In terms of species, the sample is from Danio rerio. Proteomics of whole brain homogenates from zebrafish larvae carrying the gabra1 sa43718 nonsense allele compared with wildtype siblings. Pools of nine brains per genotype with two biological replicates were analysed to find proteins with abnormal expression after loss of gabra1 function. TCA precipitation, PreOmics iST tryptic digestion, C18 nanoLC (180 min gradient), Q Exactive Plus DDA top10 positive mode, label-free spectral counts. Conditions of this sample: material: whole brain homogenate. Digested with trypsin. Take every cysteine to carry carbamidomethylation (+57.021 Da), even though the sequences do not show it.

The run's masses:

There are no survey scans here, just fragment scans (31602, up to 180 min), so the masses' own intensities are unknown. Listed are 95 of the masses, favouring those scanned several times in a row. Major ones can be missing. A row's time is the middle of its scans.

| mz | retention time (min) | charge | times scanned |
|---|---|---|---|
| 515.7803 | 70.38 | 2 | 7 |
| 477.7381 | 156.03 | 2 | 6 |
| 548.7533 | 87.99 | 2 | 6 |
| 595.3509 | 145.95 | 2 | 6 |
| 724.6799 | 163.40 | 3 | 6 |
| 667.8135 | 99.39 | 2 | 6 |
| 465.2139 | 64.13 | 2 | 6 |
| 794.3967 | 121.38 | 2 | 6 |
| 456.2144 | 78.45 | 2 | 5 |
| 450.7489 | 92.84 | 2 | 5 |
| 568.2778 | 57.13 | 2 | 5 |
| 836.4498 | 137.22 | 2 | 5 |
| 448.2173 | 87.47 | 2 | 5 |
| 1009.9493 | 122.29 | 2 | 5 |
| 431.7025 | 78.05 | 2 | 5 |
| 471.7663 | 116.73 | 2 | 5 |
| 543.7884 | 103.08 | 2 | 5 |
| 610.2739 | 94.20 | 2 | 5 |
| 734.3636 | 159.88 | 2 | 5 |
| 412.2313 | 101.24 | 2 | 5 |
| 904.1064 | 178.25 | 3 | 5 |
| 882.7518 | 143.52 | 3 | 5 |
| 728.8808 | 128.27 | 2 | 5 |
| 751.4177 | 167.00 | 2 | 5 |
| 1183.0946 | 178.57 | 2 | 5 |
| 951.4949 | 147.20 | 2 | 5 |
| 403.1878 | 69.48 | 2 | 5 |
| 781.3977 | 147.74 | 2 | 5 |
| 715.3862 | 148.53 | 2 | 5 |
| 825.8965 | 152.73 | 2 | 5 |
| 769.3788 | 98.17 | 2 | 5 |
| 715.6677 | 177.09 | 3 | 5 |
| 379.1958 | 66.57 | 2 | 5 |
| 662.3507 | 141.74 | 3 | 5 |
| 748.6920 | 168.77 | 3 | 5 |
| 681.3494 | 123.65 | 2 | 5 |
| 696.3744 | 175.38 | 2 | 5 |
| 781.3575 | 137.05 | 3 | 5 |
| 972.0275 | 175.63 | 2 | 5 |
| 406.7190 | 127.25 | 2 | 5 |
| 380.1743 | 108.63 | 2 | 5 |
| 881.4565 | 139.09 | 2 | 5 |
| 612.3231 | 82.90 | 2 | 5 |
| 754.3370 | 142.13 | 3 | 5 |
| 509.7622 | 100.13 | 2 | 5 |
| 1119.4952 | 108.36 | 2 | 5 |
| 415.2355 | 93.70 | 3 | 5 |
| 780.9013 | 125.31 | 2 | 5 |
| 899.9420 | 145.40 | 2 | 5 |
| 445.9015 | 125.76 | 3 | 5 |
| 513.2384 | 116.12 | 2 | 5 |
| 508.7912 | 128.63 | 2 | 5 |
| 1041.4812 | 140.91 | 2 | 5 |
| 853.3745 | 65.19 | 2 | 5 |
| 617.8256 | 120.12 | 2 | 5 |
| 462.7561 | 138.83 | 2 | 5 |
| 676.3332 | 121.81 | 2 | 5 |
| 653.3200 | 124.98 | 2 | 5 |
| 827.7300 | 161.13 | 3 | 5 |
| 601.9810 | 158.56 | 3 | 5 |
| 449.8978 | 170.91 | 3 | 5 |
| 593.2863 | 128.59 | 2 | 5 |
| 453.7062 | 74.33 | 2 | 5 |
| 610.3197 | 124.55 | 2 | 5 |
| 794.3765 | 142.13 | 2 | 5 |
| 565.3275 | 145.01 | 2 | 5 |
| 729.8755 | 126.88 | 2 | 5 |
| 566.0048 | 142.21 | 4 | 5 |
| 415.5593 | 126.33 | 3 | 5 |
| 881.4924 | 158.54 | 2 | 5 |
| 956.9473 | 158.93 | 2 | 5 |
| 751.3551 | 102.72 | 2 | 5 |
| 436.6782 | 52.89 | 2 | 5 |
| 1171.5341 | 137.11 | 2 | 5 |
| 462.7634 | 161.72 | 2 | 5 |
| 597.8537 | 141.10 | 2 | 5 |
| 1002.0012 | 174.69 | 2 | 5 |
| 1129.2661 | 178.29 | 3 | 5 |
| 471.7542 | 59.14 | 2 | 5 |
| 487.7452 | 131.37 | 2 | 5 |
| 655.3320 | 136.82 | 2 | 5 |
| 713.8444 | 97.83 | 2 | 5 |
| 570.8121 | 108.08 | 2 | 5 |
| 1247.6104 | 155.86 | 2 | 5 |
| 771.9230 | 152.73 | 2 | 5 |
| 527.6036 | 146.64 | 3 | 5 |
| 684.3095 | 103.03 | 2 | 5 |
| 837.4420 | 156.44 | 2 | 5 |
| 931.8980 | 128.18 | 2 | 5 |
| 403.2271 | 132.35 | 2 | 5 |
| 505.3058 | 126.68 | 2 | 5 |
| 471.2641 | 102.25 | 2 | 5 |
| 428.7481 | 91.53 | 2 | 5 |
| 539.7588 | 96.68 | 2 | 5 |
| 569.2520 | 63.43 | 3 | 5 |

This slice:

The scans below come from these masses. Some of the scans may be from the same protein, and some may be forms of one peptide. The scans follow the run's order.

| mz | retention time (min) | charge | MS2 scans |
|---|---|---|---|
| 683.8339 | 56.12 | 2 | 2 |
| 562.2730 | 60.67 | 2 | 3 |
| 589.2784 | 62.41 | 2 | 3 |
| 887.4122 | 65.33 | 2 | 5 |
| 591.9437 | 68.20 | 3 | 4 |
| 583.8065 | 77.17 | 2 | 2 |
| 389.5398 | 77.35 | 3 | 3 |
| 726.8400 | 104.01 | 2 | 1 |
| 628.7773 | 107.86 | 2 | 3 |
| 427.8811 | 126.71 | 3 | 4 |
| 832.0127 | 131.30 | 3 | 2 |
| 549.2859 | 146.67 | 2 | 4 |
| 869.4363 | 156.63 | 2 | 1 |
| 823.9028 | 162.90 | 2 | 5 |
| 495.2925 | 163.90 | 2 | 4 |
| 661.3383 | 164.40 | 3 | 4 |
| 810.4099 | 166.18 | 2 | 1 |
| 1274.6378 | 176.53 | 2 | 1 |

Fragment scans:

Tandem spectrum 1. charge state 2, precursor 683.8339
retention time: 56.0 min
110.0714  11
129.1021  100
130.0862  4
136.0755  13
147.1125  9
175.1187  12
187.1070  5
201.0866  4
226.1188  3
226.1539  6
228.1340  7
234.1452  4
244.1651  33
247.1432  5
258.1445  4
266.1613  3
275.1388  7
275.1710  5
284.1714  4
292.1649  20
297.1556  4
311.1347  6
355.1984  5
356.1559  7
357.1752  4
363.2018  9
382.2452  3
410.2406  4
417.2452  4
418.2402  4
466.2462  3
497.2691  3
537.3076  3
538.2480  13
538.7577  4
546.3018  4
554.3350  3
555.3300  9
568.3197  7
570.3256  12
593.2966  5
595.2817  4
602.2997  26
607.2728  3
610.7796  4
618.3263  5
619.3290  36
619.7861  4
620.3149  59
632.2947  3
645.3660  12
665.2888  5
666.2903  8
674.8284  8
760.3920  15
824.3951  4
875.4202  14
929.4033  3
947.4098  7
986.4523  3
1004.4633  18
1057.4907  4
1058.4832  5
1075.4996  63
Candidate: YKAEDDVQRDK (99%)
Protein: Heat shock cognate 71 kDa protein (hspa8, Q90473)
Ions assigned:
129.10  y1-H2O
130.09  y1-NH3
136.08  imm. Y
147.11  y1
275.14  b2-NH3
292.16  b2
363.20  b3
418.24  y3
538.25  y9(2+)
546.30  y4
593.30  y10-H2O(2+)
602.30  y10(2+)
607.27  b5
610.78  b10(2+)
645.37  y5
674.83  prec-H2O(2+)
760.39  y6
875.42  y7
986.45  y8-H2O
1004.46  y8
1057.49  y9-H2O
1075.50  y9

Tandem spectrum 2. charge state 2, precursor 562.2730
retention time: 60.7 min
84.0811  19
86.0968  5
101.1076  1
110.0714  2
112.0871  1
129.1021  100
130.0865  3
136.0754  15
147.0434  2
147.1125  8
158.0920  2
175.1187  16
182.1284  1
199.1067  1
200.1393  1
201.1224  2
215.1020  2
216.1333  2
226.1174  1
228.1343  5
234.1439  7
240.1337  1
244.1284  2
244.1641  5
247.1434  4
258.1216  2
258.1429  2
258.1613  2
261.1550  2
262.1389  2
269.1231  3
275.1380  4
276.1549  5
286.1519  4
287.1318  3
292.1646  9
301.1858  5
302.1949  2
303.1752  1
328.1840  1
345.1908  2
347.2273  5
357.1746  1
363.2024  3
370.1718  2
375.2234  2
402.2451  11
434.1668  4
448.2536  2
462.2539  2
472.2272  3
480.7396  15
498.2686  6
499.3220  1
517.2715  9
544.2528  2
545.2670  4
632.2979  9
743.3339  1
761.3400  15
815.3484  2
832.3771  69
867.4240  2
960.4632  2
Against scan 1, this peptide measures about 243.12 Da lighter. Shared peaks include that scan's b2 and b3. Shifted by that mass: scan 1's y3 to 175.12 (y1 here), y4 to 303.18 (y2 here), y5 to 402.25 (y3 here), y6 to 517.27 (y4 here), y7 to 632.30 (y5 here).
Candidate: YKAEDDVQR (99%)
Protein: Heat shock cognate 71 kDa protein (hspa8, Q90473)
Ions assigned:
84.08  imm. K-NH3
101.11  imm. K
112.09  imm. R-NH3
136.08  imm. Y
158.09  y1-NH3
175.12  y1
200.14  internal KA
215.10  internal DV
228.13  internal VQ
275.14  b2-NH3
286.15  y2-NH3
292.16  b2
303.18  y2
345.19  b3-H2O
363.20  b3
402.25  y3
472.23  y8-NH3(2+)
480.74  y8(2+)
517.27  y4
632.30  y5
743.33  y6-H2O
761.34  y6
815.35  y7-NH3
832.38  y7
960.46  y8

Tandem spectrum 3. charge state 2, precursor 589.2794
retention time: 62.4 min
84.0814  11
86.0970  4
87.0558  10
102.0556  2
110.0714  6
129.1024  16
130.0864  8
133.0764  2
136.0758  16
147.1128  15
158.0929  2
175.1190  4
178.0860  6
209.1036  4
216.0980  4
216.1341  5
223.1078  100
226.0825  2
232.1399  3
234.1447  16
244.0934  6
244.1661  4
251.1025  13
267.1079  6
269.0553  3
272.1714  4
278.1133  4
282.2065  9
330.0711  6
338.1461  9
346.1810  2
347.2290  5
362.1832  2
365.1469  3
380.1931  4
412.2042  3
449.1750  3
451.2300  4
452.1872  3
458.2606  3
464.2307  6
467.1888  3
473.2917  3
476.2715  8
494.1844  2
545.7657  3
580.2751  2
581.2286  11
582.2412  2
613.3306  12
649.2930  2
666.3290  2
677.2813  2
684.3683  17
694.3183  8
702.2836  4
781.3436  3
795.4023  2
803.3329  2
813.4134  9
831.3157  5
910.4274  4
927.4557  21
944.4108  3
Candidate: SYNEAHEISK (99%)
Protein: 14-3-3 protein gamma-1 (ywhag2, E7F354)
Ions assigned:
84.08  imm. K-NH3
86.10  imm. L/I
87.06  imm. N
102.06  imm. E
110.07  imm. H
129.10  y1-H2O
130.09  y1-NH3
136.08  imm. Y
147.11  y1
209.10  internal AH
216.10  internal NE-CO
216.13  y2-H2O
223.11  a2
226.08  internal NE-H2O
234.14  y2
244.09  internal NE
251.10  b2
267.11  internal HE
278.11  internal YN
338.15  internal EAH
347.23  y3
362.18  internal HEI-H2O
365.15  b3
380.19  internal HEI
451.23  internal AHEI
452.19  internal NEAH
458.26  y4-H2O
464.23  y8(2+)
467.19  internal EAHE
476.27  y4
494.18  b4
545.77  y9(2+)
580.28  prec-H2O(2+)
613.33  y5
684.37  y6
702.28  b6
795.40  y7-H2O
813.41  y7
910.43  y8-NH3
927.46  y8
944.41  b8

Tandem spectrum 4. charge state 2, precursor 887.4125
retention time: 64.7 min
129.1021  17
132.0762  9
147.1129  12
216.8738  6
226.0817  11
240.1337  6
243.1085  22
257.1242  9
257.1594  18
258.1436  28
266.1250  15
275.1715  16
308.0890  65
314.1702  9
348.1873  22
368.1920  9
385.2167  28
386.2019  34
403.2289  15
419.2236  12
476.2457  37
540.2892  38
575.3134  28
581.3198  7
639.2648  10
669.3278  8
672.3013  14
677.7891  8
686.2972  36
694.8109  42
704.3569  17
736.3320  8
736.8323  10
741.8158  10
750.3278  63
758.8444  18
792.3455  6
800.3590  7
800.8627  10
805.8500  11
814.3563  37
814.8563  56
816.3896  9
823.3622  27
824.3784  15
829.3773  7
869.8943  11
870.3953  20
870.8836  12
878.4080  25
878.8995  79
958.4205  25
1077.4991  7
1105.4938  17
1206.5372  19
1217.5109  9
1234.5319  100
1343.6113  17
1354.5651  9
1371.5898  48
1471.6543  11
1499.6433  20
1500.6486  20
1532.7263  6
Candidate: NQTAEREEFEHQQK (98%)
Protein: Heat shock cognate 71 kDa protein (hspa8, Q90473)
Ions assigned:
129.10  y1-H2O
147.11  y1
226.08  b2-NH3
243.11  b2
257.12  internal QQ
257.16  y2-H2O
258.14  y2-NH3
266.13  internal HQ
275.17  y2
385.22  y3-H2O
386.20  y3-NH3
403.23  y3
540.29  y4
669.33  y5
677.79  b11-NH3(2+)
686.30  b11(2+)
741.82  b12-NH3(2+)
750.33  b12(2+)
805.85  b13-NH3(2+)
814.36  b13(2+)
814.86  b13(2+) iso1
816.39  y6
829.38  b7
878.41  prec-H2O(2+)
878.90  prec-NH3(2+)
958.42  b8
1077.50  a9
1105.49  b9
1206.54  a10
1217.51  b10-NH3
1234.53  b10
1354.57  b11-NH3
1371.59  b11
1471.65  a12
1499.64  b12
1500.65  b12 iso1

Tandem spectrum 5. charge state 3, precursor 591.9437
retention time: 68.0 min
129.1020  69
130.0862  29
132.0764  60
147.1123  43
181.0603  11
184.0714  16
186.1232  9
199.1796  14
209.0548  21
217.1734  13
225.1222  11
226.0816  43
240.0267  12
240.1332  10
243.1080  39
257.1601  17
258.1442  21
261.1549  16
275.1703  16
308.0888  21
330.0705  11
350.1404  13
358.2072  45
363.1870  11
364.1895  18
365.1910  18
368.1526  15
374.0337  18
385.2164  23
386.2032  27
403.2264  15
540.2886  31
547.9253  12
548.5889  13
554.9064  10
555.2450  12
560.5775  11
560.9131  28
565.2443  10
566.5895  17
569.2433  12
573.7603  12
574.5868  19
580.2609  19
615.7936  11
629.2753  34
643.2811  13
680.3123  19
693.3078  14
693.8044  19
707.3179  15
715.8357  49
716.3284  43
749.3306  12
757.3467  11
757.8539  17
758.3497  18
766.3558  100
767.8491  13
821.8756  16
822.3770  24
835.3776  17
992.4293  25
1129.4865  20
Same neutral mass as scan 4, at another charge, but 3 min later. The peaks in common include scan 4's b2, y1, y2, y3 and y4.
Candidate: NQTAEREEFEHQQK (99%)
Protein: Heat shock cognate 71 kDa protein (hspa8, Q90473)
Ions assigned:
129.10  y1-H2O
130.09  y1-NH3
147.11  y1
226.08  b2-NH3
243.11  b2
257.16  y2-H2O
258.14  y2-NH3
275.17  y2
385.22  y3-H2O
386.20  y3-NH3
403.23  y3
540.29  y4
615.79  y9(2+)
680.31  y10(2+)
707.32  y11-NH3(2+)
715.84  y11(2+)
757.35  y12-H2O(2+)
757.85  y12-NH3(2+)
758.35  y12-NH3(2+) iso1
766.36  y12(2+)
821.88  y13-NH3(2+)
822.38  y13-NH3(2+) iso1

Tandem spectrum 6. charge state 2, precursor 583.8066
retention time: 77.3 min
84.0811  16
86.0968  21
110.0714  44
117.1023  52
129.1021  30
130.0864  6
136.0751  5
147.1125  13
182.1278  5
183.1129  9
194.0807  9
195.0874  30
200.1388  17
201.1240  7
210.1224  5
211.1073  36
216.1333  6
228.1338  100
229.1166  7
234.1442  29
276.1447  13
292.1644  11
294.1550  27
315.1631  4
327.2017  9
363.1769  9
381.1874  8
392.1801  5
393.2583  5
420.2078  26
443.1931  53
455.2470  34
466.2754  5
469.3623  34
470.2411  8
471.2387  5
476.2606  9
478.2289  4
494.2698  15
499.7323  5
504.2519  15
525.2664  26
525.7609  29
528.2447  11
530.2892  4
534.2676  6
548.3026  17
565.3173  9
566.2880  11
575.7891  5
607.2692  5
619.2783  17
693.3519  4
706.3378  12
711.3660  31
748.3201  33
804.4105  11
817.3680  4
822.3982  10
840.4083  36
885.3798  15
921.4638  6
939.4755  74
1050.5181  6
Candidate: VQVEYKGESK (99%)
Protein: Heat shock cognate 71 kDa protein (hspa8, Q90473)
Ions assigned:
84.08  imm. K-NH3
129.10  y1-H2O
130.09  y1-NH3
136.08  imm. Y
147.11  y1
200.14  a2
201.12  internal VE-CO
210.12  b2-H2O
211.11  b2-NH3
216.13  y2-H2O
228.13  b2
229.12  internal VE
234.14  y2
292.16  internal YK
315.16  internal KGE
327.20  b3
392.18  internal VEY
420.21  y4
470.24  y8(2+)
478.23  internal EYKG
525.27  y9-H2O(2+)
525.76  y9-NH3(2+)
530.29  y5-H2O
534.27  y9(2+)
548.30  y5
693.35  y6-H2O
711.37  y6
822.40  y7-H2O
840.41  y7
921.46  y8-H2O
939.48  y8

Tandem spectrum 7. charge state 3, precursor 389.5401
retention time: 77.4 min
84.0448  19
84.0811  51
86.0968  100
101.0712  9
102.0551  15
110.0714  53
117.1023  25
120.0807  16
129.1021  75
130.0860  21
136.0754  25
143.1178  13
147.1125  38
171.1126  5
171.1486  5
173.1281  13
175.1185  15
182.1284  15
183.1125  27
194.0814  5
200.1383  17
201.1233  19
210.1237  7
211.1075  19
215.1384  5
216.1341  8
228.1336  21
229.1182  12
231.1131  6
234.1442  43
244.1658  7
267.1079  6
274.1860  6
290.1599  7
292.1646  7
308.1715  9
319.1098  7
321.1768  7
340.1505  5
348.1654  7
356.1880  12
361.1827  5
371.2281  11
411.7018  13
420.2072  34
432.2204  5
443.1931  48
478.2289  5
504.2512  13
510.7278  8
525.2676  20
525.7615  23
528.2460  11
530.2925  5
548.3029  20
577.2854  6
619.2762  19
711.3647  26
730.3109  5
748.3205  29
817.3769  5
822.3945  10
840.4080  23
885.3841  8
Same neutral mass as scan 6, at another charge and at about the same time. Recurring here: scan 6's b2, y1, y2, y4, y5, y6 and y7.
Candidate: VQVEYKGESK (99%)
Protein: Heat shock cognate 71 kDa protein (hspa8, Q90473)
Ions assigned:
84.04  imm. E-H2O
84.08  imm. K-NH3
101.07  imm. Q
102.06  imm. E
129.10  y1-H2O
130.09  y1-NH3
136.08  imm. Y
147.11  y1
200.14  a2
210.12  b2-H2O
211.11  b2-NH3
216.13  y2-H2O
228.13  b2
234.14  y2
356.19  y6(2+)
411.70  y7-H2O(2+)
420.21  y4
478.23  internal EYKG
525.27  y9-H2O(2+)
525.76  y9-NH3(2+)
530.29  y5-H2O
548.30  y5
711.36  y6
822.39  y7-H2O
840.41  y7
Probable co-eluting peptide: LGIHEDSQNR, charge 3, m/z 390.19; its peaks: b2 171.11, y1 175.12, y4 504.25, y5 619.28, y6 748.32, y7 885.38

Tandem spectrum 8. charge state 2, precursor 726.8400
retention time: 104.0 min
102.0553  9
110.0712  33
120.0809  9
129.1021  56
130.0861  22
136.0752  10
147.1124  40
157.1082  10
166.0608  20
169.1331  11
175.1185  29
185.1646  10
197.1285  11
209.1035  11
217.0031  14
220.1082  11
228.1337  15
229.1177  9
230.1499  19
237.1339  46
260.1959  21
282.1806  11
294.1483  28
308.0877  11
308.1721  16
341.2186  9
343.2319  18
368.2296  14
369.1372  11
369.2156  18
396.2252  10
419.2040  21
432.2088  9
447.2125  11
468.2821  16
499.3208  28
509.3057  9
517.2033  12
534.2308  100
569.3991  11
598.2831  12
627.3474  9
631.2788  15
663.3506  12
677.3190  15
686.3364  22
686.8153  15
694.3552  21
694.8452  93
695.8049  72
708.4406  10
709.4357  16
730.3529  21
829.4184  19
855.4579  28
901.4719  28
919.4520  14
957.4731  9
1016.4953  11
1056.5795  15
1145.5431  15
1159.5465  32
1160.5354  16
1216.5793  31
Candidate: RFDDPVVQSDM[+15.9949]K (99%)
Protein: a variant or close relative of Heat shock cognate 71 kDa protein (hspa8, Q90473)
Ions assigned:
120.08  imm. F
129.10  y1-H2O
130.09  y1-NH3
147.11  y1
230.15  y2-CH4SO
294.15  y2
419.20  b3
432.21  y4-CH4SO
517.20  b4-NH3
534.23  b4
631.28  b5
694.85  prec-CH4SO(2+)
730.35  b6
829.42  b7
855.46  y8-CH4SO
919.45  y8
957.47  b8
1159.55  b10

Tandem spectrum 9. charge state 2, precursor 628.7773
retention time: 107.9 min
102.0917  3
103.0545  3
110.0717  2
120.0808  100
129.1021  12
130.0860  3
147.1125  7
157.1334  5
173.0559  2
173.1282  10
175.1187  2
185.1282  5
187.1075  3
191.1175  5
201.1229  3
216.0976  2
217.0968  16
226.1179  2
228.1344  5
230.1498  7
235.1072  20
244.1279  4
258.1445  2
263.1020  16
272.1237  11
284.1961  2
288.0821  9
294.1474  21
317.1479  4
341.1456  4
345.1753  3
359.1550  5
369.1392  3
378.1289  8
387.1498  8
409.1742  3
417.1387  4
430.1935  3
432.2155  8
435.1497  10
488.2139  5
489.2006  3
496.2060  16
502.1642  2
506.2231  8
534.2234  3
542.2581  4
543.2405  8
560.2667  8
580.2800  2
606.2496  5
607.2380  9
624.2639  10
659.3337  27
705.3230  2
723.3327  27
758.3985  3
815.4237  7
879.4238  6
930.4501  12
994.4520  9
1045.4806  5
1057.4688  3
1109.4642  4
Candidate: FDDGVVQSDM[+15.9949]K (99%)
Protein: Heat shock cognate 71 kDa protein (hspa8, Q90473)
Ions assigned:
120.08  imm. F
129.10  y1-H2O
130.09  y1-NH3
147.11  y1
173.06  internal DG
216.10  internal QS
228.13  internal VQ
230.15  y2-CH4SO
235.11  a2
263.10  b2
272.12  internal DGV
288.08  internal DDG
294.15  y2
345.18  y3-CH4SO
378.13  b3
387.15  internal DDGV
409.17  y3
417.14  b4-H2O
430.19  internal VQSD
435.15  b4
496.21  y4
506.22  a5
534.22  b5
560.27  y5-CH4SO
606.25  y5-H2O
607.24  y5-NH3
624.26  y5
659.33  y6-CH4SO
705.32  y6-H2O
723.33  y6
758.40  y7-CH4SO
815.42  y8-CH4SO
879.42  y8
930.45  y9-CH4SO
994.45  y9
1045.48  y10-CH4SO

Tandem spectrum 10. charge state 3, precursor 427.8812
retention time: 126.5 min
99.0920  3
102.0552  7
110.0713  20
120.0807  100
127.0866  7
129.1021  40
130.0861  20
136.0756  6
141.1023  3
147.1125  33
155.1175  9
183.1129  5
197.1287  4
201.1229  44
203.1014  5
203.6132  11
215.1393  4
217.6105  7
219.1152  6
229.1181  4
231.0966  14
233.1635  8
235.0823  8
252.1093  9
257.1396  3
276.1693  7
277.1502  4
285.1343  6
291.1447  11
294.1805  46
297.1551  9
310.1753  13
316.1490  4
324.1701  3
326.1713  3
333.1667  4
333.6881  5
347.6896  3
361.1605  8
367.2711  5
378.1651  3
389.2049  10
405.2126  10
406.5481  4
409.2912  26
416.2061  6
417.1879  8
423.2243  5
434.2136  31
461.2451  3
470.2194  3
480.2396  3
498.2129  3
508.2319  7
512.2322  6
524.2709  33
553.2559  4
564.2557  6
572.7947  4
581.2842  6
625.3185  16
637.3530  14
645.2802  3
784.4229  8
Candidate: M[+15.9949]VNHFITEFK (99%)
Protein: Heat shock cognate 71 kDa protein (hspa8, Q90473)
Ions assigned:
102.06  imm. E
110.07  imm. H
120.08  imm. F
129.10  y1-H2O
130.09  y1-NH3
147.11  y1
183.11  b2-CH4SO
197.13  internal IT-H2O
203.10  internal TE-CO
215.14  internal IT
219.12  a2
231.10  internal TE
252.11  internal NH
257.14  internal HF-CO
276.17  y2-H2O
285.13  internal HF
294.18  y2
297.16  b3-CH4SO
310.18  y5-H2O(2+)
378.17  internal TEF
405.21  y3-H2O
406.55  prec-CH4SO(3+)
423.22  y3
434.21  b4-CH4SO
461.25  y7(2+)
470.22  a4
498.21  b4
524.27  y4
581.28  b5-CH4SO
637.35  y5
645.28  b5
784.42  y6

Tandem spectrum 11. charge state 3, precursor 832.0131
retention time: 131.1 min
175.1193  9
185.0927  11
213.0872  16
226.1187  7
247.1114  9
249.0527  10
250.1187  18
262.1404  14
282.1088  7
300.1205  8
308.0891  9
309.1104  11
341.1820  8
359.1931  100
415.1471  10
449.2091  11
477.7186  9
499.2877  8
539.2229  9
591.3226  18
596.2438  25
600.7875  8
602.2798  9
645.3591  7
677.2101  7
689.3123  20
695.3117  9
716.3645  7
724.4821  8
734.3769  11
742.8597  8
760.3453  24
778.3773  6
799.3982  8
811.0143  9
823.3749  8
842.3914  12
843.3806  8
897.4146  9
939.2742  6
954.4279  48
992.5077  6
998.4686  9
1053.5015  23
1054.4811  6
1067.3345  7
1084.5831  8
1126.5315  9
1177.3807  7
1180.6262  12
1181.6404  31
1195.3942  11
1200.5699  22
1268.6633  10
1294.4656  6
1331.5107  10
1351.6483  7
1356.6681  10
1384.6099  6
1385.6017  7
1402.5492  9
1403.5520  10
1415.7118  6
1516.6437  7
Candidate: SPDDM[+15.9949]DM[+15.9949]DAGAGVFVGHASGADPDK (99%)
Protein: Collagen alpha-1(XVIII) chain (col18a1a, A0A8M9QJR2)
Ions assigned:
185.09  b2
213.09  internal PD
262.14  y2
282.11  b3-H2O
300.12  b3
341.18  y3-H2O
359.19  y3
415.15  b4
449.21  y9(2+)
477.72  y10(2+)
600.79  y12(2+)
602.28  y6
677.21  b6
689.31  y7
742.86  y16(2+)
760.35  y8
778.38  y17(2+)
897.41  y9
939.27  b8
954.43  y10
1053.50  y11
1067.33  b10
1177.38  b12-H2O
1195.39  b12
1200.57  y12
1294.47  b13
1356.67  y14

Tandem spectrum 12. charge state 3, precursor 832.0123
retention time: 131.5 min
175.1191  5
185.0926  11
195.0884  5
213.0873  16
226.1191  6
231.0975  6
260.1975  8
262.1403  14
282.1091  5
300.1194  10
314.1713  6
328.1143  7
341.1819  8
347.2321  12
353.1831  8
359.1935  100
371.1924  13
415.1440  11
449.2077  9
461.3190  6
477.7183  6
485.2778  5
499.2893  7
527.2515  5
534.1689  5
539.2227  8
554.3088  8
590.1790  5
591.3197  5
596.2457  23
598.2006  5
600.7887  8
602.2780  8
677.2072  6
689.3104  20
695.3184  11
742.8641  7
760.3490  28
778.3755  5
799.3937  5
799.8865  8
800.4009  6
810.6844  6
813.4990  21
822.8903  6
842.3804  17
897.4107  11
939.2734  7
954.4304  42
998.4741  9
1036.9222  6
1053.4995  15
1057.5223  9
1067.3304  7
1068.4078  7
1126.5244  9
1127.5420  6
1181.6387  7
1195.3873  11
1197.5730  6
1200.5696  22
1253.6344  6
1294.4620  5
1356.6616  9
The same precursor as scan 11 and at about the same time. Recurring here: that scan's y10, y10(2+), y11, y12, y12(2+), y14, y16(2+) and y17(2+).
Candidate: SPDDM[+15.9949]DM[+15.9949]DAGAGVFVGHASGADPDK (98%)
Protein: Collagen alpha-1(XVIII) chain (col18a1a, A0A8M9QJR2)
Ions assigned:
185.09  b2
195.09  internal GH
213.09  internal PD
262.14  y2
282.11  b3-H2O
300.12  b3
328.11  internal PDD
341.18  y3-H2O
359.19  y3
415.14  b4
449.21  y9(2+)
477.72  y10(2+)
527.25  y11(2+)
590.18  internal PDDM[+15.9949]D
600.79  y12(2+)
602.28  y6
677.21  b6
689.31  y7
742.86  y16(2+)
760.35  y8
778.38  y17(2+)
897.41  y9
939.27  b8
954.43  y10
1053.50  y11
1067.33  b10
1068.41  b22(2+)
1195.39  b12
1200.57  y12
1294.46  b13
1356.66  y14

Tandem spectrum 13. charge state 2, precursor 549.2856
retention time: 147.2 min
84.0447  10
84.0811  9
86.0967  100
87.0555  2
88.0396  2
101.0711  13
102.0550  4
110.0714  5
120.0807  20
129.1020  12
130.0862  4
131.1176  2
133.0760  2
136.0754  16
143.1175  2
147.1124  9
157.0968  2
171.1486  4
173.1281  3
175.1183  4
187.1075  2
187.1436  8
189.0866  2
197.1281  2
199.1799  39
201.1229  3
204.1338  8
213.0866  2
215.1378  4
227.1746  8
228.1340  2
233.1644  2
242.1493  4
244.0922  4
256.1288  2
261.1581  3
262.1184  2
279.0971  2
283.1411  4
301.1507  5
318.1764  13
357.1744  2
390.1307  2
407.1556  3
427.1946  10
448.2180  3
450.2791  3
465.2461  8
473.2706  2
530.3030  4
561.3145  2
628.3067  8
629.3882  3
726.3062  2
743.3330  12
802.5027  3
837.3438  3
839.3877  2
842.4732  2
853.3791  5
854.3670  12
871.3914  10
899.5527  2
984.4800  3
Candidate: LLQDYFNGK (99%)
Protein: Heat shock cognate 71 kDa protein (hspa8, Q90473)
Ions assigned:
84.04  imm. Q-NH3
84.08  imm. K-NH3
86.10  imm. L/I
87.06  imm. N
88.04  imm. D
101.07  imm. Q
120.08  imm. F
129.10  y1-H2O
130.09  y1-NH3
136.08  imm. Y
147.11  y1
187.11  y2-NH3
199.18  a2
204.13  y2
227.17  b2
242.15  internal LQ
244.09  internal QD
262.12  internal FN
279.10  internal DY
301.15  y3-NH3
318.18  y3
357.17  internal LQD
407.16  internal QDY
427.19  y7-H2O(2+)
448.22  y4-NH3
465.25  y4
628.31  y5
726.31  y6-NH3
743.33  y6
853.38  y7-H2O
854.37  y7-NH3
871.39  y7
984.48  y8

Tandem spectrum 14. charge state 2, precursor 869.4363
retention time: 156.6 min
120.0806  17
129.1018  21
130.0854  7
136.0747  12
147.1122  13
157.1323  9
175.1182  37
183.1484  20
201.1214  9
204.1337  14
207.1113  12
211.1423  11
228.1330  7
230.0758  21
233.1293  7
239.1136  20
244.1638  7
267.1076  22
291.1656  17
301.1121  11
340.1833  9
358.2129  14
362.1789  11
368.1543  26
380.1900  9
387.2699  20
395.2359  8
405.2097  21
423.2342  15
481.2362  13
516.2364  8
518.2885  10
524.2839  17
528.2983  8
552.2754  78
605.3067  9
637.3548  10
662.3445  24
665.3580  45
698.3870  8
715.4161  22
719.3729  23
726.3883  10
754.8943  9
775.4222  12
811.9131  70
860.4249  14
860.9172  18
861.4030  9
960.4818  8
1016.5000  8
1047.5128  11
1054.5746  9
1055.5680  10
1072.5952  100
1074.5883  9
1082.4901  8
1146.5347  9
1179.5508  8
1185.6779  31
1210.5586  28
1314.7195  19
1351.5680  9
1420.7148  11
Candidate: DNAPIYSFDGRDVLR (90%)
Protein: Collagen alpha-1(XVIII) chain (col18a1a, A0A8M9QJR2)
Ions assigned:
120.08  imm. F
136.07  imm. Y
175.12  y1
230.08  b2
301.11  b3
387.27  y3
605.31  y10-H2O(2+)
698.39  y6-NH3
715.42  y6
719.37  y12(2+)
754.89  y13(2+)
811.91  y14(2+)
860.42  prec-H2O(2+)
860.92  prec-NH3(2+)
960.48  y8-NH3
1047.51  y9-NH3
1420.71  y12-NH3
Probable co-eluting peptide: AITHELPSLLGSINSGK, charge 2, m/z 868.98; its peaks: y1 147.11, y2 204.13, y3 291.17, y4 405.21, b4 423.23, y5 518.29, b5 552.28, y7 662.34, b6 665.36, y8 775.42, y11 1072.60, y12 1185.68, y13 1314.72

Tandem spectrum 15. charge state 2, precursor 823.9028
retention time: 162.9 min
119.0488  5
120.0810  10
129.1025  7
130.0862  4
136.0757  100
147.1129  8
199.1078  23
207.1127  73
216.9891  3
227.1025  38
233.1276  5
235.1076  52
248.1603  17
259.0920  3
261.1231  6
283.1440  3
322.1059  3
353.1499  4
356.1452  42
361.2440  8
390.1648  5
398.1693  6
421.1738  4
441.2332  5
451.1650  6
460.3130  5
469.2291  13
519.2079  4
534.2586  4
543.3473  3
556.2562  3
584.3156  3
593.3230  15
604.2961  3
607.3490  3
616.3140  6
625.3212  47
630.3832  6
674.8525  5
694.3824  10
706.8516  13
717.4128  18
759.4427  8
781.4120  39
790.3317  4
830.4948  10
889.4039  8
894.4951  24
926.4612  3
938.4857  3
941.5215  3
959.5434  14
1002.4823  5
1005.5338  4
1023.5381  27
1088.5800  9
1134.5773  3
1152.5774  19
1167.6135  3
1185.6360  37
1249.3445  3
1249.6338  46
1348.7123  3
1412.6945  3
Candidate: SFYPEEISSM[+15.9949]VLTK (99%)
Protein: Heat shock cognate 71 kDa protein (hspa8, Q90473)
Ions assigned:
120.08  imm. F
129.10  y1-H2O
130.09  y1-NH3
136.08  imm. Y
147.11  y1
199.11  internal PE-CO
207.11  a2
227.10  internal PE
233.13  internal YP-CO
235.11  b2
248.16  y2
259.09  internal EE
261.12  internal YP
322.11  internal SSM[+15.9949]
356.15  internal PEE
361.24  y3
390.16  internal YPE
398.17  b3
421.17  internal SSM[+15.9949]V
460.31  y4
469.23  internal PEEI
519.21  internal YPEE
543.35  y5-CH4SO
593.32  y11-CH4SO(2+)
607.35  y5
616.31  y11-H2O(2+)
625.32  y11(2+)
630.38  y6-CH4SO
674.85  y12-CH4SO(2+)
694.38  y6
706.85  y12(2+)
717.41  y7-CH4SO
781.41  y7
830.49  y8-CH4SO
894.50  y8
959.54  y9-CH4SO
1005.53  y9-H2O
1023.54  y9
1088.58  y10-CH4SO
1134.58  y10-H2O
1152.58  y10
1185.64  y11-CH4SO
1249.63  y11
1412.69  y12

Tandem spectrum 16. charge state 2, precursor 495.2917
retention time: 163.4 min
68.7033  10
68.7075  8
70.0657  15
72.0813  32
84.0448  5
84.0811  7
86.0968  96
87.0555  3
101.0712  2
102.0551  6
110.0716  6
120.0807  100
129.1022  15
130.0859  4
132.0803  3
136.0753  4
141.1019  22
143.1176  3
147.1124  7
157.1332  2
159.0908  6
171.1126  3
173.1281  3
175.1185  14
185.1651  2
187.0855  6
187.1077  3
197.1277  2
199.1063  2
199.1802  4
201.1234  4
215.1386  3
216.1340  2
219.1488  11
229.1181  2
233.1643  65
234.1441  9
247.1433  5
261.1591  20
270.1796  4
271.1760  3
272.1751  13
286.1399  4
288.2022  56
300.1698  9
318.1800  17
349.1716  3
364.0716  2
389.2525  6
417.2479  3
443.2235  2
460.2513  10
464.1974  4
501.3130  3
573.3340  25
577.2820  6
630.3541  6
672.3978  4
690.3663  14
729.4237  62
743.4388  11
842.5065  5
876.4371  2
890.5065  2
Candidate: FLGVIGDLR (99%)
Protein: Collagen alpha-1(XVIII) chain (col18a1a, A0A8M9QJR2)
Ions assigned:
72.08  imm. V
86.10  imm. L/I
120.08  imm. F
143.12  internal LG-CO
171.11  internal LG
175.12  y1
201.12  internal DL-CO
229.12  internal DL
233.16  a2
261.16  b2
270.18  internal LGV
271.18  y2-NH3
286.14  internal IGD
288.20  y2
300.17  b3-H2O
318.18  b3
389.25  a4
417.25  b4
443.22  y4-NH3
460.25  y4
573.33  y5
672.40  y6
729.42  y7
842.51  y8

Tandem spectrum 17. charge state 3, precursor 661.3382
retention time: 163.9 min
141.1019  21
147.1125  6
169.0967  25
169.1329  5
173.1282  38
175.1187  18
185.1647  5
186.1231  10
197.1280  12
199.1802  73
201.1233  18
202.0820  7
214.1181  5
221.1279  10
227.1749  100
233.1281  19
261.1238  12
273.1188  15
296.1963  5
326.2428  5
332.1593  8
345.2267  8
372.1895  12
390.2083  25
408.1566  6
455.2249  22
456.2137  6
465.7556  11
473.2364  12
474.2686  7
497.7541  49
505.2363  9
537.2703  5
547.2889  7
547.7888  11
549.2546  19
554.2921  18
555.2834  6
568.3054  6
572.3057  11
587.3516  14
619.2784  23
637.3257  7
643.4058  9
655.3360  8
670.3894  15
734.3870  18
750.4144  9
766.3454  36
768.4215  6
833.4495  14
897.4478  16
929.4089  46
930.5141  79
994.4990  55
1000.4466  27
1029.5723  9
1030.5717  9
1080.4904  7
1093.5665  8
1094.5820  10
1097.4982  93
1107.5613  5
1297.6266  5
Candidate: TVSNAVITVPAYFNDSQR (99%)
Protein: a variant or close relative of Heat shock cognate 71 kDa protein (hspa8, Q90473)
Ions assigned:
173.13  a2
175.12  y1
201.12  b2
273.12  internal SNA
332.16  internal PAY
372.19  internal VSNA
390.21  y3
455.22  b5-H2O
473.24  b5
505.24  y4
549.25  y9(2+)
554.29  b6-H2O
572.31  b6
619.28  y5
655.34  prec-H2O(3+)
766.35  y6
768.42  b8-H2O
929.41  y7
1000.45  y8
1097.50  y9
1297.63  y11
Probable co-eluting peptide: LLVPYM[+15.9949]LEAVR, charge 2, m/z 660.37; its peaks: b2 227.17, b3 326.24, y3 345.23, y4 474.27, y5 587.35, y6 734.39, y7 897.45, y8 994.50, y9 1093.57

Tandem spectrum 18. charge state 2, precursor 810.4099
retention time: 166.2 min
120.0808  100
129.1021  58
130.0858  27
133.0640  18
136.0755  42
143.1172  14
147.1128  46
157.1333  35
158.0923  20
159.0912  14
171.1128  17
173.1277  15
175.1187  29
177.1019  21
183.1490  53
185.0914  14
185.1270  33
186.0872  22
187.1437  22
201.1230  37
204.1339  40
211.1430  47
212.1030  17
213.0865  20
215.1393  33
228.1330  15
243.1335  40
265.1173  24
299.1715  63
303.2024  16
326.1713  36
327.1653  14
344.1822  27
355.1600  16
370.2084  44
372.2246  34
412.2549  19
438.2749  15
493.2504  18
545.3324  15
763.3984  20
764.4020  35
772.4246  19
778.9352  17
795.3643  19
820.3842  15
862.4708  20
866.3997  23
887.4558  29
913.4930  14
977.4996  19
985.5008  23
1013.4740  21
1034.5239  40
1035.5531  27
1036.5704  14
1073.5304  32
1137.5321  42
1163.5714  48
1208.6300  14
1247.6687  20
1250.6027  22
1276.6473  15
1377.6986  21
Candidate: ALNALCDGLM[+15.9949]LEVGK (99%)
Protein: Enoyl-CoA hydratase, mitochondrial (echs1, Q7ZZ04)
Ions assigned:
129.10  y1-H2O
130.09  y1-NH3
147.11  y1
157.13  a2
185.13  b2
204.13  y2
299.17  b3
303.20  y3
370.21  b4
412.25  internal LNAL
545.33  y5
862.47  y8
913.49  y9-CH4SO
977.50  y9
1073.53  y10-CH4SO
1137.53  y10
1250.60  y11

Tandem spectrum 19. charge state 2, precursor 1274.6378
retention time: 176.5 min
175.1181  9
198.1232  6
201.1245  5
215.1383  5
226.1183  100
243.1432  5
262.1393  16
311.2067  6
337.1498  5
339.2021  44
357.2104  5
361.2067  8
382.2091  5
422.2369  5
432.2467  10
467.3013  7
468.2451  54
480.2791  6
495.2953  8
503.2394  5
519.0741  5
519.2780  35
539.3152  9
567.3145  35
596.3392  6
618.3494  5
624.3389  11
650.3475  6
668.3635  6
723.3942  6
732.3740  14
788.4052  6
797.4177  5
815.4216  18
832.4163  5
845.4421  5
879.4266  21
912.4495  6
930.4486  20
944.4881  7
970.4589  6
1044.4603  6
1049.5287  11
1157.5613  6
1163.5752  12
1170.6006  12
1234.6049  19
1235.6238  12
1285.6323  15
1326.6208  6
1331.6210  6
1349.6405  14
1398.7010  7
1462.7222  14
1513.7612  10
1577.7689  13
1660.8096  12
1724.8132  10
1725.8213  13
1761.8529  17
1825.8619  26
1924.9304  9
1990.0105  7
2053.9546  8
Candidate: GVPQIEVTFDIDANGIM[+15.9949]NVSAVDK (99%)
Protein: Heat shock cognate 71 kDa protein (hspa8, Q90473)
Ions assigned:
262.14  y2
339.20  internal PQI
361.21  y3
382.21  b4
432.25  y4
467.30  a5
468.25  internal PQIE
495.30  b5
519.28  y5
567.31  internal PQIEV
596.34  a6
618.35  y6
624.34  b6
668.36  internal PQIEVT
723.39  b7
815.42  y8-CH4SO
879.43  y8
1049.53  y10
1163.58  y11
1234.60  y12
1285.63  y13-CH4SO
1331.62  y13-H2O
1349.64  y13
1462.72  y14
1577.77  y15
1660.81  y16-CH4SO
1724.81  y16
1725.82  y16 iso1
1825.86  y17
1924.93  y18
2053.95  y19

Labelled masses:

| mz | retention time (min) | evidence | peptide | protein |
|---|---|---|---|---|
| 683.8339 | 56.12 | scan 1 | YKAEDDVQRDK | hspa8 |
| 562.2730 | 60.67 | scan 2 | YKAEDDVQR | hspa8 |
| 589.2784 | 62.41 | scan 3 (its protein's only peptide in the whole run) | SYNEAHEISK | ywhag2 (rests on one peptide) |
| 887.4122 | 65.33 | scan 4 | NQTAEREEFEHQQK | hspa8 |
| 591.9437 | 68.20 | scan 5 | NQTAEREEFEHQQK | hspa8 |
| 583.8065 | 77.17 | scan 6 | VQVEYKGESK | hspa8 |
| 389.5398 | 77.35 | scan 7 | VQVEYKGESK | hspa8 |
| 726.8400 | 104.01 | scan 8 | RFDDPVVQSDM[+15.9949]K | a variant or close relative of hspa8 |
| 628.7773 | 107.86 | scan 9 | FDDGVVQSDM[+15.9949]K | hspa8 |
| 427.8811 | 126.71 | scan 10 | M[+15.9949]VNHFITEFK | hspa8 |
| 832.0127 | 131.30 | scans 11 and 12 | SPDDM[+15.9949]DM[+15.9949]DAGAGVFVGHASGADPDK | col18a1a |
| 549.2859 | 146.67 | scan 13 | LLQDYFNGK | hspa8 |
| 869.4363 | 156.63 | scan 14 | DNAPIYSFDGRDVLR | col18a1a |
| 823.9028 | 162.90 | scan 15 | SFYPEEISSM[+15.9949]VLTK | hspa8 |
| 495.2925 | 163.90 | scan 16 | FLGVIGDLR | col18a1a |
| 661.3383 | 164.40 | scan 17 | TVSNAVITVPAYFNDSQR | a variant or close relative of hspa8 |
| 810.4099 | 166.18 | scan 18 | ALNALCDGLM[+15.9949]LEVGK | echs1 |
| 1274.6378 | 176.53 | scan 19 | GVPQIEVTFDIDANGIM[+15.9949]NVSAVDK | hspa8 |

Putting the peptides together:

- Scans 1, 2, 4, 5, 6, 7, 8, 9, 10, 13, 15, 17 and 19: 11 peptides of Heat shock cognate 71 kDa protein (hspa8, Q90473) or of its close relatives.
- Scans 11, 12, 14 and 16: 3 peptides of Collagen alpha-1(XVIII) chain (col18a1a, A0A8M9QJR2). These scans cover residues 478-511 and 1557-1571 of its 1645 residues.